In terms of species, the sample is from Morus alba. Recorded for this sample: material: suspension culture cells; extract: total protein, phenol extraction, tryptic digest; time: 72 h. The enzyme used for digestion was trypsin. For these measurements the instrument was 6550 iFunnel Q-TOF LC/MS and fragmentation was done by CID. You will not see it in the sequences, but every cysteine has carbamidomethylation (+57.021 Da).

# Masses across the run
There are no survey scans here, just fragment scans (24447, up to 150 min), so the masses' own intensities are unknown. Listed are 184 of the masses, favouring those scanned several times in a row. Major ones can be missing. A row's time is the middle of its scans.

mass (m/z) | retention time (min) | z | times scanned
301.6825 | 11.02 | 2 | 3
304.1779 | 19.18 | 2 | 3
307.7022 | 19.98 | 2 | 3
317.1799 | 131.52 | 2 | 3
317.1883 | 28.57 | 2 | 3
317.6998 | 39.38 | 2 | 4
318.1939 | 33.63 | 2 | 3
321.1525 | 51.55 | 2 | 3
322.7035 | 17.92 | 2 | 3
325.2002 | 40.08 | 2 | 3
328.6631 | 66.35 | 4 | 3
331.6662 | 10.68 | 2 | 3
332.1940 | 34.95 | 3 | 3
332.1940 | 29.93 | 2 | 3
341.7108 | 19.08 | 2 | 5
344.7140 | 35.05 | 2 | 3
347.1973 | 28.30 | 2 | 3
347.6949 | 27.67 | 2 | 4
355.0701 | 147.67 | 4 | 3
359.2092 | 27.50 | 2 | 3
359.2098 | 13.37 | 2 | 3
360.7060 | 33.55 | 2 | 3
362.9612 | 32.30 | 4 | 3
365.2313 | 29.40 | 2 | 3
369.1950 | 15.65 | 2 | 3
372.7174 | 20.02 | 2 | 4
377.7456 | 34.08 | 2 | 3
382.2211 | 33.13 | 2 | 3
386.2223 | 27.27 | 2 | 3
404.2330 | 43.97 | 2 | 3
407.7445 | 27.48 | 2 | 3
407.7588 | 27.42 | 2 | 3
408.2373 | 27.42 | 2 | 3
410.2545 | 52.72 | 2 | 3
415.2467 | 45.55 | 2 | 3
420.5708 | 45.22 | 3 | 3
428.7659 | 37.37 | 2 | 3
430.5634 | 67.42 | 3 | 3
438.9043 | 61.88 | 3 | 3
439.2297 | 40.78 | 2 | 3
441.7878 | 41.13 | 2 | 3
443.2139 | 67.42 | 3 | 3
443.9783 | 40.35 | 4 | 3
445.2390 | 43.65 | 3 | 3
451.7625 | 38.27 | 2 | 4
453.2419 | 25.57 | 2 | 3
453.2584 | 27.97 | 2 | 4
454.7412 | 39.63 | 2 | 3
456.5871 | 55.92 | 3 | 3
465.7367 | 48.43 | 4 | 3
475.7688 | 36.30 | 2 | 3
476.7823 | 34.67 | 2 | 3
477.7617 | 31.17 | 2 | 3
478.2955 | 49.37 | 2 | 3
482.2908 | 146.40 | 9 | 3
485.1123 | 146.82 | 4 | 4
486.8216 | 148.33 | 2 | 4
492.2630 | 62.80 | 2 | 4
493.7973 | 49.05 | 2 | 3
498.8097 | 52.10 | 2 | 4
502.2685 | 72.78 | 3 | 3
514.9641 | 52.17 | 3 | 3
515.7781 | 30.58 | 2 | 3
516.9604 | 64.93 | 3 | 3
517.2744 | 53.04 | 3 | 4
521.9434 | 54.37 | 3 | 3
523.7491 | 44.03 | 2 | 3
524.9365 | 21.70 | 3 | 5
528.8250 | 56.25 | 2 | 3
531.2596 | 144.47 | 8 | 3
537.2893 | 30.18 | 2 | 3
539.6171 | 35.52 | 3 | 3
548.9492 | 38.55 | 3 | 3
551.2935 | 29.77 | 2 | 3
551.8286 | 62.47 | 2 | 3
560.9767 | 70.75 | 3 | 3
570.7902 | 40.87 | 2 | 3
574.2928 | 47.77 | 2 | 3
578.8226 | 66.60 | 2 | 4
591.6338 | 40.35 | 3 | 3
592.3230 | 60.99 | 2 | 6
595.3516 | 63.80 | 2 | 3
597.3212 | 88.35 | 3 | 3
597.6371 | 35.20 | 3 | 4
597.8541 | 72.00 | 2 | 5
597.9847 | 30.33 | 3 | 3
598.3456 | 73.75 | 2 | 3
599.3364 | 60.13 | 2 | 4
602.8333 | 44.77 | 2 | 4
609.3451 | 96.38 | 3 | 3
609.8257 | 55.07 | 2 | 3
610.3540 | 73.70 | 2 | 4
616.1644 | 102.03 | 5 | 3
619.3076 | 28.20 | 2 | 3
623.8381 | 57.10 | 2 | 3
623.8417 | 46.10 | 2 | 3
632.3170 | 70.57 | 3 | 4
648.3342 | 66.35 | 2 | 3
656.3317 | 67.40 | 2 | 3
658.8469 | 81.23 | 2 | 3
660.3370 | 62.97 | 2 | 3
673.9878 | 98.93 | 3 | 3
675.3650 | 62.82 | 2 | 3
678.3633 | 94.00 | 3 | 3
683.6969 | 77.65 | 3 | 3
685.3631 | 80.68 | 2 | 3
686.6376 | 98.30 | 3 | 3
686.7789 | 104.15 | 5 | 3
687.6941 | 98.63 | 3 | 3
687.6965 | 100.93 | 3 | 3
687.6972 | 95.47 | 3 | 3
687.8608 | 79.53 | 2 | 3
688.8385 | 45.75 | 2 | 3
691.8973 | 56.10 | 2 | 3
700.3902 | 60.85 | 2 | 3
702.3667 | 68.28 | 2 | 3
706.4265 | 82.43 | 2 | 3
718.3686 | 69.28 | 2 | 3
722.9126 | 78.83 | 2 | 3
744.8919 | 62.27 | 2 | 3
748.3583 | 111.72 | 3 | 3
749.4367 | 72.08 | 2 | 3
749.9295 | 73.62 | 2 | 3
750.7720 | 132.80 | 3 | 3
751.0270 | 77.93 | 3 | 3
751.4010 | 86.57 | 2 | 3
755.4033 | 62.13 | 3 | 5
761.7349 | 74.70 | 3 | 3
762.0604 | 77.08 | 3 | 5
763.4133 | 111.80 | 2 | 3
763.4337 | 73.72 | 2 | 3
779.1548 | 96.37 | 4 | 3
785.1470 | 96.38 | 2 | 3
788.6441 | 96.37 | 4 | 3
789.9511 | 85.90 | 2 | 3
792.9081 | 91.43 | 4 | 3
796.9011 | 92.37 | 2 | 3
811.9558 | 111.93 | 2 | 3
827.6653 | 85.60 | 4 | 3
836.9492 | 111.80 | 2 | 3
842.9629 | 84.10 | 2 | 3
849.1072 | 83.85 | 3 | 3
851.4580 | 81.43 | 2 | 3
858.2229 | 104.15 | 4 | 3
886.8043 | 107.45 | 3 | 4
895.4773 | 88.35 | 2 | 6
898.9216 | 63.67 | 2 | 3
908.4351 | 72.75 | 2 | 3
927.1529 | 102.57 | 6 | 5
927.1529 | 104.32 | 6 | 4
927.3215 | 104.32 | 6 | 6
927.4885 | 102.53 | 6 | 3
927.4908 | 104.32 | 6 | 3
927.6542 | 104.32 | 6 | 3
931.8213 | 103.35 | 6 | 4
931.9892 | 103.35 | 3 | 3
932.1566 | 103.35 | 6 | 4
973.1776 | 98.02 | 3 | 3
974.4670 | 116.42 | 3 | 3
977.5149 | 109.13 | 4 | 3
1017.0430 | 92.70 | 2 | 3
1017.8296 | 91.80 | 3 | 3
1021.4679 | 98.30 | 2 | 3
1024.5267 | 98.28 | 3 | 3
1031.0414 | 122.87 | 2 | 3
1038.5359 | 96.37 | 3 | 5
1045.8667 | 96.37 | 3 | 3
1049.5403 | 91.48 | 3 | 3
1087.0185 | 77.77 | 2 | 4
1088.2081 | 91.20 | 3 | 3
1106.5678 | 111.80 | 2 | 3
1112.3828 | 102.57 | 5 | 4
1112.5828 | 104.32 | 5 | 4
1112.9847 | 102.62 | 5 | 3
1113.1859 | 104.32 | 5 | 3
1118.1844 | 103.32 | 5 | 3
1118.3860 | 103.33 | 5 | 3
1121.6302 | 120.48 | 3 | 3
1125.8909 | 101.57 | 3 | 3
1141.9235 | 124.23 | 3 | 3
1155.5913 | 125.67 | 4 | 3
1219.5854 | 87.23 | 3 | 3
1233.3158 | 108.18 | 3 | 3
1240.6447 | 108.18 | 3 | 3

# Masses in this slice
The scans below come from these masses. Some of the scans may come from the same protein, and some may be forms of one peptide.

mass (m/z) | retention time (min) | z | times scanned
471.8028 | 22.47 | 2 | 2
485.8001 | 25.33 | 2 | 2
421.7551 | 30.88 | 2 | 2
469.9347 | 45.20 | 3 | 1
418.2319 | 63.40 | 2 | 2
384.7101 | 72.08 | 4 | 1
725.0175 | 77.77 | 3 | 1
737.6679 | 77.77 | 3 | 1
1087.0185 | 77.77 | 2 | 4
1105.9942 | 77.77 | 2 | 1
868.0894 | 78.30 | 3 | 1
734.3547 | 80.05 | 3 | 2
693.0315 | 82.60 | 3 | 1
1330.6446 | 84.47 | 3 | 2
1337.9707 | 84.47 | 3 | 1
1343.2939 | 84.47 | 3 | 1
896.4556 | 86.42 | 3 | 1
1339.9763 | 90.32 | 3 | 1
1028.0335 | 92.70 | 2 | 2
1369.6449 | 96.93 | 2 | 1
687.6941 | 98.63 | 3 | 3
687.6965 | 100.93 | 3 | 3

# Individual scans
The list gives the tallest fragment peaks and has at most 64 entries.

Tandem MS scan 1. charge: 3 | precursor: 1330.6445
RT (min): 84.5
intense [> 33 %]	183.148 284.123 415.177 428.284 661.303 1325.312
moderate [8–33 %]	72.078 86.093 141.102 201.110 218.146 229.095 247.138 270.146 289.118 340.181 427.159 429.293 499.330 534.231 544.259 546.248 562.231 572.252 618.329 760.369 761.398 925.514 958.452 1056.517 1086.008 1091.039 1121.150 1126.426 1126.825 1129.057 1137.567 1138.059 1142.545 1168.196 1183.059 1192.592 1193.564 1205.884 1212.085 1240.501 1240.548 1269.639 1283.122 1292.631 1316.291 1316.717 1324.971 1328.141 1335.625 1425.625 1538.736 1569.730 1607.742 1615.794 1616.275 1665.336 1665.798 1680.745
Ions assigned: y4 at 428.284, precursor-17^3 iso1 at 1325.312, b3 at 284.123, b6 at 661.303, b23^2 at 1292.631, y21^2 iso1 at 1138.059, b5 at 562.231, b24^2 at 1328.141, b7 at 760.369, precursor-17^3 at 1324.971, V immonium at 72.078, y5 at 499.330, b21-18^2 at 1183.059, y15 at 1607.742, y22-18^2 at 1192.592, y29^2 at 1615.794, b20^2 at 1142.545, y12 at 1335.625, y30^2 at 1665.336, b30-18^2 at 1680.745, y2 at 218.146, y23^2 at 1283.122, y21^2 at 1137.567, b19^2 at 1086.008, b13 at 1425.625, y21-17^2 at 1129.057
Sequences that fit:
  DAPMFVVGVNEHEYKPELDIVSNASCTTNCLAPLAK [fairly confident]
Protein: Glyceraldehyde-3-phosphate dehydrogenase (L484_006727, W9RTC6, Morus notabilis)

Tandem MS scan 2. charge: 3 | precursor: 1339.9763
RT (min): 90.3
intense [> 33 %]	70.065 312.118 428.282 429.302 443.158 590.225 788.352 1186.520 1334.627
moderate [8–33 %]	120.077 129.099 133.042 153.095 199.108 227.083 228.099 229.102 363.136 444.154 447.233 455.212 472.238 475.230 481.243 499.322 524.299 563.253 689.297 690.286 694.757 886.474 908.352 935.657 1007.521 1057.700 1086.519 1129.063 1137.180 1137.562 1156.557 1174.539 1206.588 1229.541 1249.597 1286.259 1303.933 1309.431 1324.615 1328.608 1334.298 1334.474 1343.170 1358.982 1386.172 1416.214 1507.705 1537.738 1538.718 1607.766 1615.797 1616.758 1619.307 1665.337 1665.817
Ions assigned: y4 at 428.282, P immonium at 70.065, b4 at 443.158, precursor-17^3 iso1 at 1334.627, b3 at 312.118, b5 at 590.225, b7 at 788.352, C(cam) immonium at 133.042, y5 at 499.322, y21^2 at 1137.562, y21-17^2 at 1129.063, b6 at 689.297, y15 at 1607.766, b20^2 at 1156.557, b12 at 1324.615, precursor-17^3 at 1334.298, int(PM) at 229.102, y27^2 at 1537.738, b22^2 at 1249.597, int(CTT) at 363.136, int(PELD) at 455.212, y8 at 886.474, y30^2 at 1665.337, y29^2 at 1615.797, y25^2 at 1416.214, b27-17^2 at 1507.705
Sequences that fit:
  [Formyl]-DAPMFVVGVNEHEYKPELDIVSNASCTTNCLAPLAK [tentative]
Protein: Glyceraldehyde-3-phosphate dehydrogenase (L484_006727, W9RTC6, Morus notabilis), if the peptide is right

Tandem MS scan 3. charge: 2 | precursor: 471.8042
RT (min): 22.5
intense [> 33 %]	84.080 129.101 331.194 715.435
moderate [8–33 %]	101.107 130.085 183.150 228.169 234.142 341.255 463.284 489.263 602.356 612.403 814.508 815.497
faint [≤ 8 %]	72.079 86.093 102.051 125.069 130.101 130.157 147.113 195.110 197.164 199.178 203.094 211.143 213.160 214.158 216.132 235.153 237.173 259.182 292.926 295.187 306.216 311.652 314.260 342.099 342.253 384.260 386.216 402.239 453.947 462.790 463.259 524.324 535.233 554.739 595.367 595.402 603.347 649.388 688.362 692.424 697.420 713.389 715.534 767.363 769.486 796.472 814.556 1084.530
Ions assigned: y1-18 at 129.101, K-17 immonium at 84.080, y7 at 715.435, y3 at 331.194, precursor-17^2 at 463.284, y8 at 814.508, y1-17 at 130.085, b3 at 341.255, b2 at 228.169, y5 at 489.263, a1 at 101.107, b6 at 612.403, y2 at 234.142, y6 at 602.356, V immonium at 72.079, precursor-18^2 at 462.790, b2-17 at 211.143, y1 at 147.113, y4 at 402.239, y7-18 at 697.420, int(VI) at 213.160, b7-17 at 692.424, y2-18 at 216.132
Sequences that fit:
  KVIISAPSK [confident]
Protein: Glyceraldehyde-3-phosphate dehydrogenase (L484_006727, W9RTC6, Morus notabilis)

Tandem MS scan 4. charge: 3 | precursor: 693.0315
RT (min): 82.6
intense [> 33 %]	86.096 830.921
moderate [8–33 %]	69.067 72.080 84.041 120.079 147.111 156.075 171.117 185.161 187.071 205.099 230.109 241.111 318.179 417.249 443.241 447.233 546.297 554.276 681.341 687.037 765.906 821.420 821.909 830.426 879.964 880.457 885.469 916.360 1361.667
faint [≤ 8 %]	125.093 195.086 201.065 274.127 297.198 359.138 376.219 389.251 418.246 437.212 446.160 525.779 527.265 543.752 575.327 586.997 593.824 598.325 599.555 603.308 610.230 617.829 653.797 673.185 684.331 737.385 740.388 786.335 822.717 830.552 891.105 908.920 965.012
Ions assigned: L/I immonium at 86.096, y15^2 at 830.921, y16^2 at 880.457, b3 at 318.179, b2 at 205.099, b4 at 417.249, F immonium at 120.079, y1 at 147.111, y12^2 at 681.341, y8^2 at 443.241, V immonium at 72.080, y15-18^2 at 821.909, b5 at 546.297, y8 at 885.469, y12 at 1361.667, int(EG) at 187.071, b6 at 603.308, y3 at 376.219
Sequences that fit:
  FGIVEGLM[Oxidation]T[Formyl]TVHSITATQK [tentative]
  FGIVEGLM[Oxidation]TT[Formyl]VHSITATQK [tentative]
Protein: Glyceraldehyde-3-phosphate dehydrogenase (L484_006727, W9RTC6, Morus notabilis)

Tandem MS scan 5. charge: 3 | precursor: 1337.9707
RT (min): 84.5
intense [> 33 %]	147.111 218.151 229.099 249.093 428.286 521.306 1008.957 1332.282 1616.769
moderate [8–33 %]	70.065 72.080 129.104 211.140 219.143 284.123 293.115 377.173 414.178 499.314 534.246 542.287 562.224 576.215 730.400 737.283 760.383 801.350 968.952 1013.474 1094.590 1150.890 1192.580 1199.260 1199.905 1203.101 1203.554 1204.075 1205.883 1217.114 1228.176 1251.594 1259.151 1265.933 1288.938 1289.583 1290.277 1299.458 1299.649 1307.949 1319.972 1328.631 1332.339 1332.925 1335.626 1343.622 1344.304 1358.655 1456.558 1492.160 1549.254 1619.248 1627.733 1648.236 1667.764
Ions assigned: y4 at 428.286, y1 at 147.111, precursor-17^3 at 1332.282, y2 at 218.151, y24^2 at 1358.655, b5 at 562.224, P immonium at 70.065, y12 at 1335.626, b10-17 at 1013.474, b7 at 760.383, b3 at 284.123, y30-17^2 at 1667.764, y5 at 499.314, V immonium at 72.080, y22-17^2 at 1204.075
Sequences that fit:
  DAPMFVVGVNEHEYKPELDIVSNASCTTNCLAPLAK with a sodium ion in place of a proton (+21.982 Da); the site is not settled [tentative]
Protein: Glyceraldehyde-3-phosphate dehydrogenase (L484_006727, W9RTC6, Morus notabilis), if the peptide is right

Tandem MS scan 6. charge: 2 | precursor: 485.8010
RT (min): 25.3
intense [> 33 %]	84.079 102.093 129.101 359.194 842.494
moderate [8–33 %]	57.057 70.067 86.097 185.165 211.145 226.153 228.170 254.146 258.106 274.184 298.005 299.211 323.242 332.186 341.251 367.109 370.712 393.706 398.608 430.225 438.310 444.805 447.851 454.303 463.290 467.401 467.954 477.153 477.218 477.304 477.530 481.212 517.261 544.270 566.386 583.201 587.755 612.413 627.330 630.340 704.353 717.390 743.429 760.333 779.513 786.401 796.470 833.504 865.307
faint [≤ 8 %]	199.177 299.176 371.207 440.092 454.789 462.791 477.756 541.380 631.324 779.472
Against scan 3, this peptide measures about 27.99 Da heavier. The peaks in common include scan 3's b2, b3 and b6. Moved by the same mass: that scan's y3 to 359.194, y4 to 430.225, y5 to 517.261, y6 to 630.340, y7 to 743.429.
Ions assigned: y1-18 at 129.101, K-17 immonium at 84.079, y8 at 842.494, y3 at 359.194, y7 at 743.429, b3 at 341.251, L/I immonium at 86.097, y6 at 630.340, y5 at 517.261, b2-17 at 211.145, P immonium at 70.067, b3-18 at 323.242, b6 at 612.413, b2 at 228.170, y4 at 430.225, b5 at 541.380
Sequences that fit:
  KVIISAPS[Formyl]K [fairly confident]
Protein: Glyceraldehyde-3-phosphate dehydrogenase (L484_006727, W9RTC6, Morus notabilis)

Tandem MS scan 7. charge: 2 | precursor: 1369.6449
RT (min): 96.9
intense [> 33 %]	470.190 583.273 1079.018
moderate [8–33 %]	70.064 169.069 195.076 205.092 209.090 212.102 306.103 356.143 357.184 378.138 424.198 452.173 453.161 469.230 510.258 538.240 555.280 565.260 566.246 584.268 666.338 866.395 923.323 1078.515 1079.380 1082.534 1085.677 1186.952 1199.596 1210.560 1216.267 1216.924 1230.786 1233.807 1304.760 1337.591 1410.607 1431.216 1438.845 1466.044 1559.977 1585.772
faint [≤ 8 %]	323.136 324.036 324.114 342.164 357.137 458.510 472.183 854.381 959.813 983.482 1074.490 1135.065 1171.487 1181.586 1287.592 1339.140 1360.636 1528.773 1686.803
Ions assigned: nothing assigned
Sequences that fit: unassigned

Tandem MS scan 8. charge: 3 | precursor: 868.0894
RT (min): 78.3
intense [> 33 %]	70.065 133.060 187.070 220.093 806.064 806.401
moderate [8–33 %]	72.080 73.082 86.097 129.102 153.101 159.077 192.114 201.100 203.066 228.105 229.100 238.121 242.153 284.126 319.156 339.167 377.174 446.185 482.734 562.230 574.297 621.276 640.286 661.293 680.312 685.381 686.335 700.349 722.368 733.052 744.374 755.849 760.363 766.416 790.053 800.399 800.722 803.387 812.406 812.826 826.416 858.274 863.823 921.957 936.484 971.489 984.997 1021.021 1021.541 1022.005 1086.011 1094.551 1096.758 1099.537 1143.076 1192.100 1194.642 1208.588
Relative to scan 1, this peptide measures about 1387.67 Da lighter. Shared peaks include scan 1's b3, b5, b6, b7 and b19^2. Moved by the same mass, divided by the ion's charge: that scan's y29^2 to 921.957 (y16^2 here), y30^2 to 971.489 (y17^2 here).
Ions assigned: y2 at 220.093, P immonium at 70.065, y21^3 iso1 at 806.401, y1 at 133.060, y21^3 at 806.064, b2 at 187.070, b3 at 284.126, V immonium at 72.080, int(PM) at 229.100, b6 at 661.293, y2-17 at 203.066, a2 at 159.077, y17^2 at 971.489, y19^2 at 1094.551, L/I immonium at 86.097, y3 at 319.156, y12^2 at 722.368, b21^2 at 1192.100, y16^2 at 921.957, b12-17^2 at 640.286, b5 at 562.230, b19^2 at 1086.011, y21^2 at 1208.588, y18^2 at 1021.021, b7 at 760.363
Sequences that fit:
  DAPMFVVGVNEHEYKPELDIVSN [confident]
Protein: Glyceraldehyde-3-phosphate dehydrogenase (L484_006727, W9RTC6, Morus notabilis)

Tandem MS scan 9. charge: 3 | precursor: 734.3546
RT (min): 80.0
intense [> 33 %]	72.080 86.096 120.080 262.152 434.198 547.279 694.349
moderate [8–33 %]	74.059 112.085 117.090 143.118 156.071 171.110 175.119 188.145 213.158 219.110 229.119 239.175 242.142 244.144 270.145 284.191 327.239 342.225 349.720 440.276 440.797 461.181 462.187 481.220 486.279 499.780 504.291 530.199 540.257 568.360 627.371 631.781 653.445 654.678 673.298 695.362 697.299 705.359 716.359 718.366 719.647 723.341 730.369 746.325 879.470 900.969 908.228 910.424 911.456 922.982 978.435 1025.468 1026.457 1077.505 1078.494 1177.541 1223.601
Ions assigned: L/I immonium at 86.096, V immonium at 72.080, y4 at 434.198, F immonium at 120.080, y6 at 694.349, y2 at 262.152, y5 at 547.279, b2 at 171.110, y9 at 1025.468, b5-18 at 486.279, b3 at 284.191, T immonium at 74.059, b7-18 at 716.359, y8 at 910.424, b10 at 1077.505, y1 at 175.119, b9 at 978.435, y2-18 at 244.144, a2 at 143.118, y11 at 1223.601, R-17 immonium at 112.085, b5 at 504.291
Sequences that fit:
  GILGYTEEDVVS[Formyl]TDFIGDSR [fairly confident]
Protein: a variant or close relative of Glyceraldehyde-3-phosphate dehydrogenase (L484_006727, W9RTC6, Morus notabilis)

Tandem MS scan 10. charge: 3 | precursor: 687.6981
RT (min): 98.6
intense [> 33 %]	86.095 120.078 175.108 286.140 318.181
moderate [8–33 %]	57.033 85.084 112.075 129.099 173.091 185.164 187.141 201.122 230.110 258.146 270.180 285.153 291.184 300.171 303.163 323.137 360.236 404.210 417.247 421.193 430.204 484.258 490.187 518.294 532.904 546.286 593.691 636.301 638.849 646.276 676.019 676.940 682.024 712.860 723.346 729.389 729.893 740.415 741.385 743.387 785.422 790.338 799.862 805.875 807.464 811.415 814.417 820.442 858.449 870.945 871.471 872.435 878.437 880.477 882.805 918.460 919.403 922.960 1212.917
Ions assigned: nothing assigned
Sequences that fit: no reliable match

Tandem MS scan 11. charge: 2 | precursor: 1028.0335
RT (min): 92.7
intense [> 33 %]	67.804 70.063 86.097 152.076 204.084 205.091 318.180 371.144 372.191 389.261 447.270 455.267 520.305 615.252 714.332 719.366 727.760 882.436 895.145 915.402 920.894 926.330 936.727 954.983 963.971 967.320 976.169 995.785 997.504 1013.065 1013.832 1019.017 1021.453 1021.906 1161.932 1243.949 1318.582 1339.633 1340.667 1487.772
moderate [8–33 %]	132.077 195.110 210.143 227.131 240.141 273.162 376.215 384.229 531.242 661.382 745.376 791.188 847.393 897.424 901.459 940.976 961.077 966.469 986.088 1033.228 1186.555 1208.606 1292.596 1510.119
Ions assigned: nothing assigned
Sequences that fit: unidentified

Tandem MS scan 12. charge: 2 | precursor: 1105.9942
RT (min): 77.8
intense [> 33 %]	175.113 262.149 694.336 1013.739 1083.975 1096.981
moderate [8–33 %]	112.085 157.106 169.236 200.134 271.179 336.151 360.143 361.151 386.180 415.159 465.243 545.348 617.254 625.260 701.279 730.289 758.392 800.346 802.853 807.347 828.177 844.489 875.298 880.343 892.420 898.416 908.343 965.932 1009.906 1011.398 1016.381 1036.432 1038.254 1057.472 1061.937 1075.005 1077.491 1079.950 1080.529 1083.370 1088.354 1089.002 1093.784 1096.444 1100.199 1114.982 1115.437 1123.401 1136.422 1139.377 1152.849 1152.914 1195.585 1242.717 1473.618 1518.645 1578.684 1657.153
Ions assigned: precursor-18^2 at 1096.981, y2 at 262.149, y11 at 1195.585, R-17 immonium at 112.085, b9 at 1016.381, y1-18 at 157.106
Sequences that fit:
  GILGYTEEDVVSTDFIGDSR + a calcium ion in place of two protons (+37.947 Da) (site open) [tentative]
Protein: a variant or close relative of Glyceraldehyde-3-phosphate dehydrogenase (L484_006727, W9RTC6, Morus notabilis), if the peptide is right

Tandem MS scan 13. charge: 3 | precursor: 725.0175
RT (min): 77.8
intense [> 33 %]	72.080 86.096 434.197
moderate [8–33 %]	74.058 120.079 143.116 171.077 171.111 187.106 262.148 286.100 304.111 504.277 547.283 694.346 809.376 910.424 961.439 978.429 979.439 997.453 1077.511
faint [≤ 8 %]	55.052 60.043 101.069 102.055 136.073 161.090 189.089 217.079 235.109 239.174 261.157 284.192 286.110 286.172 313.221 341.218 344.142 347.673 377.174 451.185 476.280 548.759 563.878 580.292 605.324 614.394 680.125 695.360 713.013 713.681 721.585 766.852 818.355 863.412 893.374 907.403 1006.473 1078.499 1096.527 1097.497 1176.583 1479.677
Against scan 9, this peptide measures about 28.01 Da lighter. Shared peaks include scan 9's b3, b9, b10, y2, y4, y5, y6 and y8. Shifted by that mass: that scan's y9 to 997.453.
Ions assigned: V immonium at 72.080, L/I immonium at 86.096, y4 at 434.197, y9 at 997.453, y2 at 262.148, F immonium at 120.079, y5 at 547.283, y7 at 809.376, b2 at 171.111, y6 at 694.346, int(STD) at 304.111, a2 at 143.116, y8 at 910.424, y9-18 at 979.439, b9 at 978.429, int(STD-18) at 286.100, b10 at 1077.511, b5 at 504.277, T immonium at 74.058, int(VS) at 187.106, b11 at 1176.583, b3 at 284.192, a4 at 313.221, y3 at 377.174, y10 at 1096.527, b4 at 341.218, Y immonium at 136.073, y10-18 at 1078.499, int(EDV) at 344.142, a5 at 476.280, S immonium at 60.043, E immonium at 102.055, b14 at 1479.677, b6 at 605.324, y3^2 at 189.089, y10^2 at 548.759, int(FI) at 261.157, y6^2 at 347.673, int(TD) at 217.079, b8 at 863.412
Sequences that fit:
  GILGYTEEDVVSTDFIGDSR [confident]
Protein: a variant or close relative of Glyceraldehyde-3-phosphate dehydrogenase (L484_006727, W9RTC6, Morus notabilis)

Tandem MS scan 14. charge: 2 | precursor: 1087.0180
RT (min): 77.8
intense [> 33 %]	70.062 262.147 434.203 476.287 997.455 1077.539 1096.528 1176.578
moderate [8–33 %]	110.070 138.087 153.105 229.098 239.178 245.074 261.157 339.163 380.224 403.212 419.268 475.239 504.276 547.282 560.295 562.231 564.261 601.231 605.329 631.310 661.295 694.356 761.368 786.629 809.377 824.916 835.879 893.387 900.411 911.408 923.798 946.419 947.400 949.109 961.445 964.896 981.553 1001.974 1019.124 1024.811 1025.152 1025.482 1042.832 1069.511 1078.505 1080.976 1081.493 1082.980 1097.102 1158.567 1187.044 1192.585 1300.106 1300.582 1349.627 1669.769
Same neutral mass as scan 13, at another charge and at about the same time. The peaks in common include scan 13's b11, y2, y4, y5, y6, y7, y9 and y10.
Ions assigned: y4 at 434.203, y9 at 997.455, y2 at 262.147, y10 at 1096.528, a5 at 476.287, b11 at 1176.578, y18^2 at 1001.974, y5 at 547.282, b5 at 504.276, y15 at 1669.769, precursor-17^2 at 1078.505, b6 at 605.329, y6 at 694.356, b2-18 at 153.105, b11-18 at 1158.567, y7 at 809.377, y8-17 at 893.387
Sequences that fit:
  GILGYTEEDVVSTDFIGDSR [confident]
Protein: a variant or close relative of Glyceraldehyde-3-phosphate dehydrogenase (L484_006727, W9RTC6, Morus notabilis)

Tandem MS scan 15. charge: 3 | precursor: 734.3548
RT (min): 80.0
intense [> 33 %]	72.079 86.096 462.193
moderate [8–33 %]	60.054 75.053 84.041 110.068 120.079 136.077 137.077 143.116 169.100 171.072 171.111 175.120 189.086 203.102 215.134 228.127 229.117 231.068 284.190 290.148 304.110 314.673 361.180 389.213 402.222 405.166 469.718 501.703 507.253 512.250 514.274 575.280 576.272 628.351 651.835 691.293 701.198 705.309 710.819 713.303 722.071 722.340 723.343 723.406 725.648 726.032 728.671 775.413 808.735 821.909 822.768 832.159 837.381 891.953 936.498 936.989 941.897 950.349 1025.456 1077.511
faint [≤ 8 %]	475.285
The same precursor as scan 9 and at about the same time. A modification may sit on another residue here, which would move the fragments between the two sites. Shared peaks include that scan's b2, b10, y1 and y9.
Ions assigned: L/I immonium at 86.096, V immonium at 72.079, y4 at 462.193, a2 at 143.116, y9 at 1025.456, int(ST) at 189.086, y5 at 575.280, b2 at 171.111, F immonium at 120.079, Y immonium at 136.077, y2 at 290.148, y3 at 405.166, b10 at 1077.511, precursor-17^3 at 728.671, y6-17 at 705.309, y1 at 175.120, y7 at 837.381, y6 at 722.340, y8^2 at 469.718
Sequences that fit:
  GILGYTEEDVVSTDFIGDS[Formyl]R [fairly confident]
Protein: a variant or close relative of Glyceraldehyde-3-phosphate dehydrogenase (L484_006727, W9RTC6, Morus notabilis)

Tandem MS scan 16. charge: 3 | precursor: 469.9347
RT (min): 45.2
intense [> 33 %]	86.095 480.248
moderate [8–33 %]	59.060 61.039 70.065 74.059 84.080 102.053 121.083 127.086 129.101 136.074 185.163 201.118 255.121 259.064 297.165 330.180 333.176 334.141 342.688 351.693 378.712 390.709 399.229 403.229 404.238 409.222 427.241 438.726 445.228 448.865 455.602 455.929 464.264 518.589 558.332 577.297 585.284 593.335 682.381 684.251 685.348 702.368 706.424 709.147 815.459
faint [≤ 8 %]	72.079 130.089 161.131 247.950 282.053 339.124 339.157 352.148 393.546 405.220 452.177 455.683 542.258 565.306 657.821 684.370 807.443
Ions assigned: L/I immonium at 86.095, y4 at 480.248, y3 at 333.176, K-17 immonium at 84.080, y5 at 593.335, b6^2 at 351.693, y1^2 at 74.059, y1-18 at 129.101, b6 at 702.368, int(FGE) at 334.141, b7-18^2 at 399.229, y5^2 at 297.165, precursor-17^3 at 464.264, y6 at 706.424, b6-17 at 685.348, b7 at 815.459, b6-18^2 at 342.688, y7^2 at 404.238, V immonium at 72.079, b6-18 at 684.370
Sequences that fit:
  VKDSK[Carbamyl]TLLFGEK [leaning]
  [Carbamyl]-VKDSKTLLFGEK [doubtful]
  VK[Carbamyl]DSKTLLFGEK [doubtful]
Protein: Glyceraldehyde-3-phosphate dehydrogenase (L484_006727, W9RTC6, Morus notabilis)

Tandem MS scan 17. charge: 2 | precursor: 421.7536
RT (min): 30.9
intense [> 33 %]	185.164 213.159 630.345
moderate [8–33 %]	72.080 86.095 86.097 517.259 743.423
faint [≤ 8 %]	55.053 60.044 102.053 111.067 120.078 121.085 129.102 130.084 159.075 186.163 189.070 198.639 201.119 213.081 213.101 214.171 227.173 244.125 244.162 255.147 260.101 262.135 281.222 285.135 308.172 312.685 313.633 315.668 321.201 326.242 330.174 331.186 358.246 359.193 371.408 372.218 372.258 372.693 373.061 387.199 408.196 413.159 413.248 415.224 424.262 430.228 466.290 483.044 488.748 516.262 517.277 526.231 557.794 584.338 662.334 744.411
Against scan 6, this peptide measures about 128.09 Da lighter. Recurring here: scan 6's y3, y4, y5, y6 and y7. Shifted by that mass: that scan's b3 to 213.159 (b2 here).
Ions assigned: b2 at 213.159, a2 at 185.164, y6 at 630.345, V immonium at 72.080, L/I immonium at 86.097, y5 at 517.259, y7 at 743.423, y7^2 at 372.218, y3 at 359.193, y4 at 430.228, b3 at 326.242, y2 at 262.135, y1-18 at 129.102, S immonium at 60.044, y1-17 at 130.084, int(II) at 227.173, int(SA) at 159.075, y2-18 at 244.125
Sequences that fit:
  VIISAPS[Formyl]K [fairly confident]
Protein: Glyceraldehyde-3-phosphate dehydrogenase (L484_006727, W9RTC6, Morus notabilis)

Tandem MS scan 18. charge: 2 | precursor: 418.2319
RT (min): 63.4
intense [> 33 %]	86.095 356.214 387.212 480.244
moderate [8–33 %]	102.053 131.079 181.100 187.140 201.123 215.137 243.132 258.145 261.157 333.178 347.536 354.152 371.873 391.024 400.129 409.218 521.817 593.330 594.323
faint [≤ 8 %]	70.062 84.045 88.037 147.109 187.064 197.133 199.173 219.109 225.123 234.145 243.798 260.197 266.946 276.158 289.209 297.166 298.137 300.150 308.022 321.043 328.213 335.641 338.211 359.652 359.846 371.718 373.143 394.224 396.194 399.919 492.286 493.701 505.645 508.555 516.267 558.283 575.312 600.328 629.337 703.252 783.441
Ions assigned: L/I immonium at 86.095, y4 at 480.244, b3 at 356.214, y5 at 593.330, precursor-18^2 at 409.218, y3 at 333.178, b2 at 243.132, a2 at 215.137, int(LF) at 261.157, y2-18 at 258.145, a1 at 102.053, b2-18 at 225.123, y5^2 at 297.166, y5-18 at 575.312, E-18 immonium at 84.045, y2 at 276.158, b3-18 at 338.211
Sequences that fit:
  [Formyl]-TLLFGEK [leaning]
  T[Formyl]LLFGEK [doubtful]
Protein: Glyceraldehyde-3-phosphate dehydrogenase (L484_006727, W9RTC6, Morus notabilis)

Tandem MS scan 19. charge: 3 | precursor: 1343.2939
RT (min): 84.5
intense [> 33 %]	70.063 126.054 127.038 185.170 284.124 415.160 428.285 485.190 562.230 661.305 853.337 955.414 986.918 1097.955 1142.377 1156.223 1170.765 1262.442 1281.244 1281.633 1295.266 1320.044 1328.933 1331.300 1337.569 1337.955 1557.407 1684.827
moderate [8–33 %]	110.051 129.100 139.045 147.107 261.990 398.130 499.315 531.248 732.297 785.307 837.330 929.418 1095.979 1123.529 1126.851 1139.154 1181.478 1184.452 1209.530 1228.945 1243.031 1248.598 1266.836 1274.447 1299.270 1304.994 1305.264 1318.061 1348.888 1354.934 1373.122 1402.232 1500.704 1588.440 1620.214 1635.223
Ions assigned: y4 at 428.285, P immonium at 70.063, b6 at 661.305, b5 at 562.230, b4 at 415.160, b3 at 284.124, b13^2 at 732.297, y5 at 499.315, b29-17^2 at 1620.214, b19-18^2 at 1095.979, y1-18 at 129.100, y11 at 1248.598
Sequences that fit:
  DAPMFVVGVNEHEYKPELDIVSNASCTTNCLAPLAK with a calcium ion in place of two protons (+37.947 Da); the site is not settled [tentative]
Protein: Glyceraldehyde-3-phosphate dehydrogenase (L484_006727, W9RTC6, Morus notabilis), if the peptide is right

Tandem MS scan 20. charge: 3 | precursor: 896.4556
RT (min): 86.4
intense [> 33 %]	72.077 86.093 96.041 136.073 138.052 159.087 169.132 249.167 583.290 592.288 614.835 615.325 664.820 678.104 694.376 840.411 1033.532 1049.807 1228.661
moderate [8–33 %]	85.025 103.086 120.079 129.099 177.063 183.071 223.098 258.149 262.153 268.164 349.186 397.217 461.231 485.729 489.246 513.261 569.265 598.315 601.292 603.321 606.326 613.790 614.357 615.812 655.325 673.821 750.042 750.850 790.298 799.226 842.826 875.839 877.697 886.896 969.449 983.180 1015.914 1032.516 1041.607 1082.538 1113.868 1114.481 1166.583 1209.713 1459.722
Ions assigned: y12 at 1228.661, b10-18^2 at 583.290, Y immonium at 136.073, b10^2 at 592.288, b11-18^2 at 664.820, y12^2 at 614.835, b7 at 840.411, b11^2 at 673.821, b8 at 969.449, y10 at 1032.516, b9 at 1082.538, F immonium at 120.079, b12 at 1459.722, y12-17^2 at 606.326, y2-18 at 258.149
Sequences that fit:
  HLQQEGFEITYLPVGSDGLVDLEK [fairly confident]
Protein: cysteine desulfurase (L484_007761, W9RYP8, Morus notabilis)

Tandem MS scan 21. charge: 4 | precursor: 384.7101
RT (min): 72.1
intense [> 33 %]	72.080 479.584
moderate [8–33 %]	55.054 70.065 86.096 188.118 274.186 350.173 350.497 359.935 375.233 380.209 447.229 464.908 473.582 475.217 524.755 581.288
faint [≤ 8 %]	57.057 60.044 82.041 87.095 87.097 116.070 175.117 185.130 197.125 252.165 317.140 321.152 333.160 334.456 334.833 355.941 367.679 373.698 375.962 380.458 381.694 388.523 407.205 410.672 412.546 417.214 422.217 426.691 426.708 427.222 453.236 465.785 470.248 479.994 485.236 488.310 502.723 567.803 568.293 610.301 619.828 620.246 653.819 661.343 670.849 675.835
Ions assigned: V immonium at 72.080, y3 at 375.233, y2 at 274.186, P immonium at 70.065, y3^2 at 188.118, L/I immonium at 86.096, precursor-18^4 at 380.209, precursor-17^4 at 380.458, b2 at 197.125, y1 at 175.117, y5^2 at 321.152, y4 at 488.310, S immonium at 60.044, y11^2 at 619.828, y12-18^2 at 661.343
Sequences that fit:
  VPTVNVSVVDLTVR, carrying a potassium ion in place of a proton (+37.956 Da) at an undetermined site [fairly confident]
Protein: a variant or close relative of Glyceraldehyde-3-phosphate dehydrogenase (L484_006727, W9RTC6, Morus notabilis)

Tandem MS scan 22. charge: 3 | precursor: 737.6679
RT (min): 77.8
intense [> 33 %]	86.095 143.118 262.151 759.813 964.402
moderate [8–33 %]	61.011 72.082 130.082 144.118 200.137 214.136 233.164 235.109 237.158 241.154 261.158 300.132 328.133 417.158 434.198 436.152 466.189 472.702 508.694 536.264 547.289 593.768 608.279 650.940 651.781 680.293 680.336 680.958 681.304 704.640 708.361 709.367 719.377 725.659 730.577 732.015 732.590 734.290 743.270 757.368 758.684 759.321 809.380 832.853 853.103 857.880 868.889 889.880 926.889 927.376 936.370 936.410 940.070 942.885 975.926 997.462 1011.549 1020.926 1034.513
Ions assigned: y2 at 262.151, a2 at 143.118, L/I immonium at 86.095, y17^2 at 964.402, y4 at 434.198, V immonium at 72.082, y18^3 at 680.958, y18^2 at 1020.926, y7 at 809.380, y9 at 997.462, y5 at 547.289, y16-18^2 at 926.889, y16-17^2 at 927.376
Sequences that fit:
  GILGYTEEDVVSTDFIGDSR plus a calcium ion in place of two protons (+37.947 Da), site not determined [tentative]
Protein: a variant or close relative of Glyceraldehyde-3-phosphate dehydrogenase (L484_006727, W9RTC6, Morus notabilis), if the peptide is right

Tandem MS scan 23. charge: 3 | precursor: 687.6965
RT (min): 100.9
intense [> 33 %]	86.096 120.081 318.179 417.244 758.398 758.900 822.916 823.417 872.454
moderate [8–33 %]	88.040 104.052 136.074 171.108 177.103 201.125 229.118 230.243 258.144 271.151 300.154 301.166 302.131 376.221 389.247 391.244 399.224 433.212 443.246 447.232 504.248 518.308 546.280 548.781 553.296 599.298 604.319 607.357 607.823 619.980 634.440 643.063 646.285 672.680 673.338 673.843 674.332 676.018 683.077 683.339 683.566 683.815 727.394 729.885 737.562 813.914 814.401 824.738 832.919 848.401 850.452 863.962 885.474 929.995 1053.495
Ions assigned: L/I immonium at 86.096, b3 at 318.179, F immonium at 120.081, y15^2 iso1 at 823.417, y16^2 at 872.454, y15^2 at 822.916, y14^2 iso1 at 758.900, y14^2 at 758.398, b4 at 417.244, y11^2 at 607.823, y12^2 iso1 at 673.843, int(GIVE) at 399.224, y13^2 at 729.885, a2 at 177.103, y15-17^2 at 814.401, y11-17^2 at 599.298, y2-17 at 258.144, y12^2 at 673.338, M immonium at 104.052, y3 at 376.221, y8^2 at 443.246, y15-18^2 at 813.914, int(EGL) at 300.154, y8 at 885.474, int(VE) at 229.118, int(TV) at 201.125
Sequences that fit:
  FGIVEGLMT[Formyl]TVHSITATQK [doubtful]
  FGIVEGLMTT[Formyl]VHSITATQK [doubtful]
Protein: Glyceraldehyde-3-phosphate dehydrogenase (L484_006727, W9RTC6, Morus notabilis), if the peptide is right

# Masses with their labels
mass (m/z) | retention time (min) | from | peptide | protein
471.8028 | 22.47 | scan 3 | KVIISAPSK | Glyceraldehyde-3-phosphate dehydrogenase (W9RTC6)
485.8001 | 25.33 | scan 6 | KVIISAPS[Formyl]K | Glyceraldehyde-3-phosphate dehydrogenase (W9RTC6)
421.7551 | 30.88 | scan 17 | VIISAPS[Formyl]K | Glyceraldehyde-3-phosphate dehydrogenase (W9RTC6)
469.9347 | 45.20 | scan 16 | VKDSK[Carbamyl]TLLFGEK (site uncertain) | Glyceraldehyde-3-phosphate dehydrogenase (W9RTC6)
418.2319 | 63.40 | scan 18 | [Formyl]-TLLFGEK (site uncertain) | Glyceraldehyde-3-phosphate dehydrogenase (W9RTC6)
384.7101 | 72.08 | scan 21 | VPTVNVSVVDLTVR and a potassium ion in place of a proton (+37.956 Da), position not fixed by the fragments | a variant or close relative of Glyceraldehyde-3-phosphate dehydrogenase (W9RTC6)
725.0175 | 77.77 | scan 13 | GILGYTEEDVVSTDFIGDSR | a variant or close relative of Glyceraldehyde-3-phosphate dehydrogenase (W9RTC6)
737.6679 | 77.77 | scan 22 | GILGYTEEDVVSTDFIGDSR and a calcium ion in place of two protons (+37.947 Da), position not fixed by the fragments (only a guess) | a variant or close relative of Glyceraldehyde-3-phosphate dehydrogenase (W9RTC6), if the peptide is right
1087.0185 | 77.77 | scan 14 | GILGYTEEDVVSTDFIGDSR | a variant or close relative of Glyceraldehyde-3-phosphate dehydrogenase (W9RTC6)
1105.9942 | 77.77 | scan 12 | GILGYTEEDVVSTDFIGDSR with a calcium ion in place of two protons (+37.947 Da); the site is not settled (only a guess) | a variant or close relative of Glyceraldehyde-3-phosphate dehydrogenase (W9RTC6), if the peptide is right
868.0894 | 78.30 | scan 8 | DAPMFVVGVNEHEYKPELDIVSN | Glyceraldehyde-3-phosphate dehydrogenase (W9RTC6)
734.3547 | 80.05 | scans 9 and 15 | GILGYTEEDVVSTDFIGDS[Formyl]R | a variant or close relative of Glyceraldehyde-3-phosphate dehydrogenase (W9RTC6)
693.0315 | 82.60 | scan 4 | FGIVEGLM[Oxidation]T[Formyl]TVHSITATQK (site uncertain) | Glyceraldehyde-3-phosphate dehydrogenase (W9RTC6)
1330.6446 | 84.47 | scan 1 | DAPMFVVGVNEHEYKPELDIVSNASCTTNCLAPLAK | Glyceraldehyde-3-phosphate dehydrogenase (W9RTC6)
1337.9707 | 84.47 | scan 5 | DAPMFVVGVNEHEYKPELDIVSNASCTTNCLAPLAK with a sodium ion in place of a proton (+21.982 Da) (unlocalised) (only a guess) | Glyceraldehyde-3-phosphate dehydrogenase (W9RTC6), if the peptide is right
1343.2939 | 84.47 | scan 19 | DAPMFVVGVNEHEYKPELDIVSNASCTTNCLAPLAK and a calcium ion in place of two protons (+37.947 Da), position not fixed by the fragments (only a guess) | Glyceraldehyde-3-phosphate dehydrogenase (W9RTC6), if the peptide is right
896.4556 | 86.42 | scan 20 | HLQQEGFEITYLPVGSDGLVDLEK | cysteine desulfurase (W9RYP8)
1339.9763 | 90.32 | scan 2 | [Formyl]-DAPMFVVGVNEHEYKPELDIVSNASCTTNCLAPLAK (only a guess) | Glyceraldehyde-3-phosphate dehydrogenase (W9RTC6), if the peptide is right
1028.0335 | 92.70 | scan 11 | unlabelled | -
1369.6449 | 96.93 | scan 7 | unlabelled | -
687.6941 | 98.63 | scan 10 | unlabelled | -
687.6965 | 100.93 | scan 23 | FGIVEGLMT[Formyl]TVHSITATQK (only a guess) | Glyceraldehyde-3-phosphate dehydrogenase (W9RTC6), if the peptide is right

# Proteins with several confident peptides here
- Scans 1, 3, 4, 6, 8, 9, 13, 14, 15, 16, 17, 18 and 21: 9 peptides of Glyceraldehyde-3-phosphate dehydrogenase (L484_006727, W9RTC6, Morus notabilis) or of its close relatives. Scans 2, 5, 12, 19, 22 and 23 may belong here too.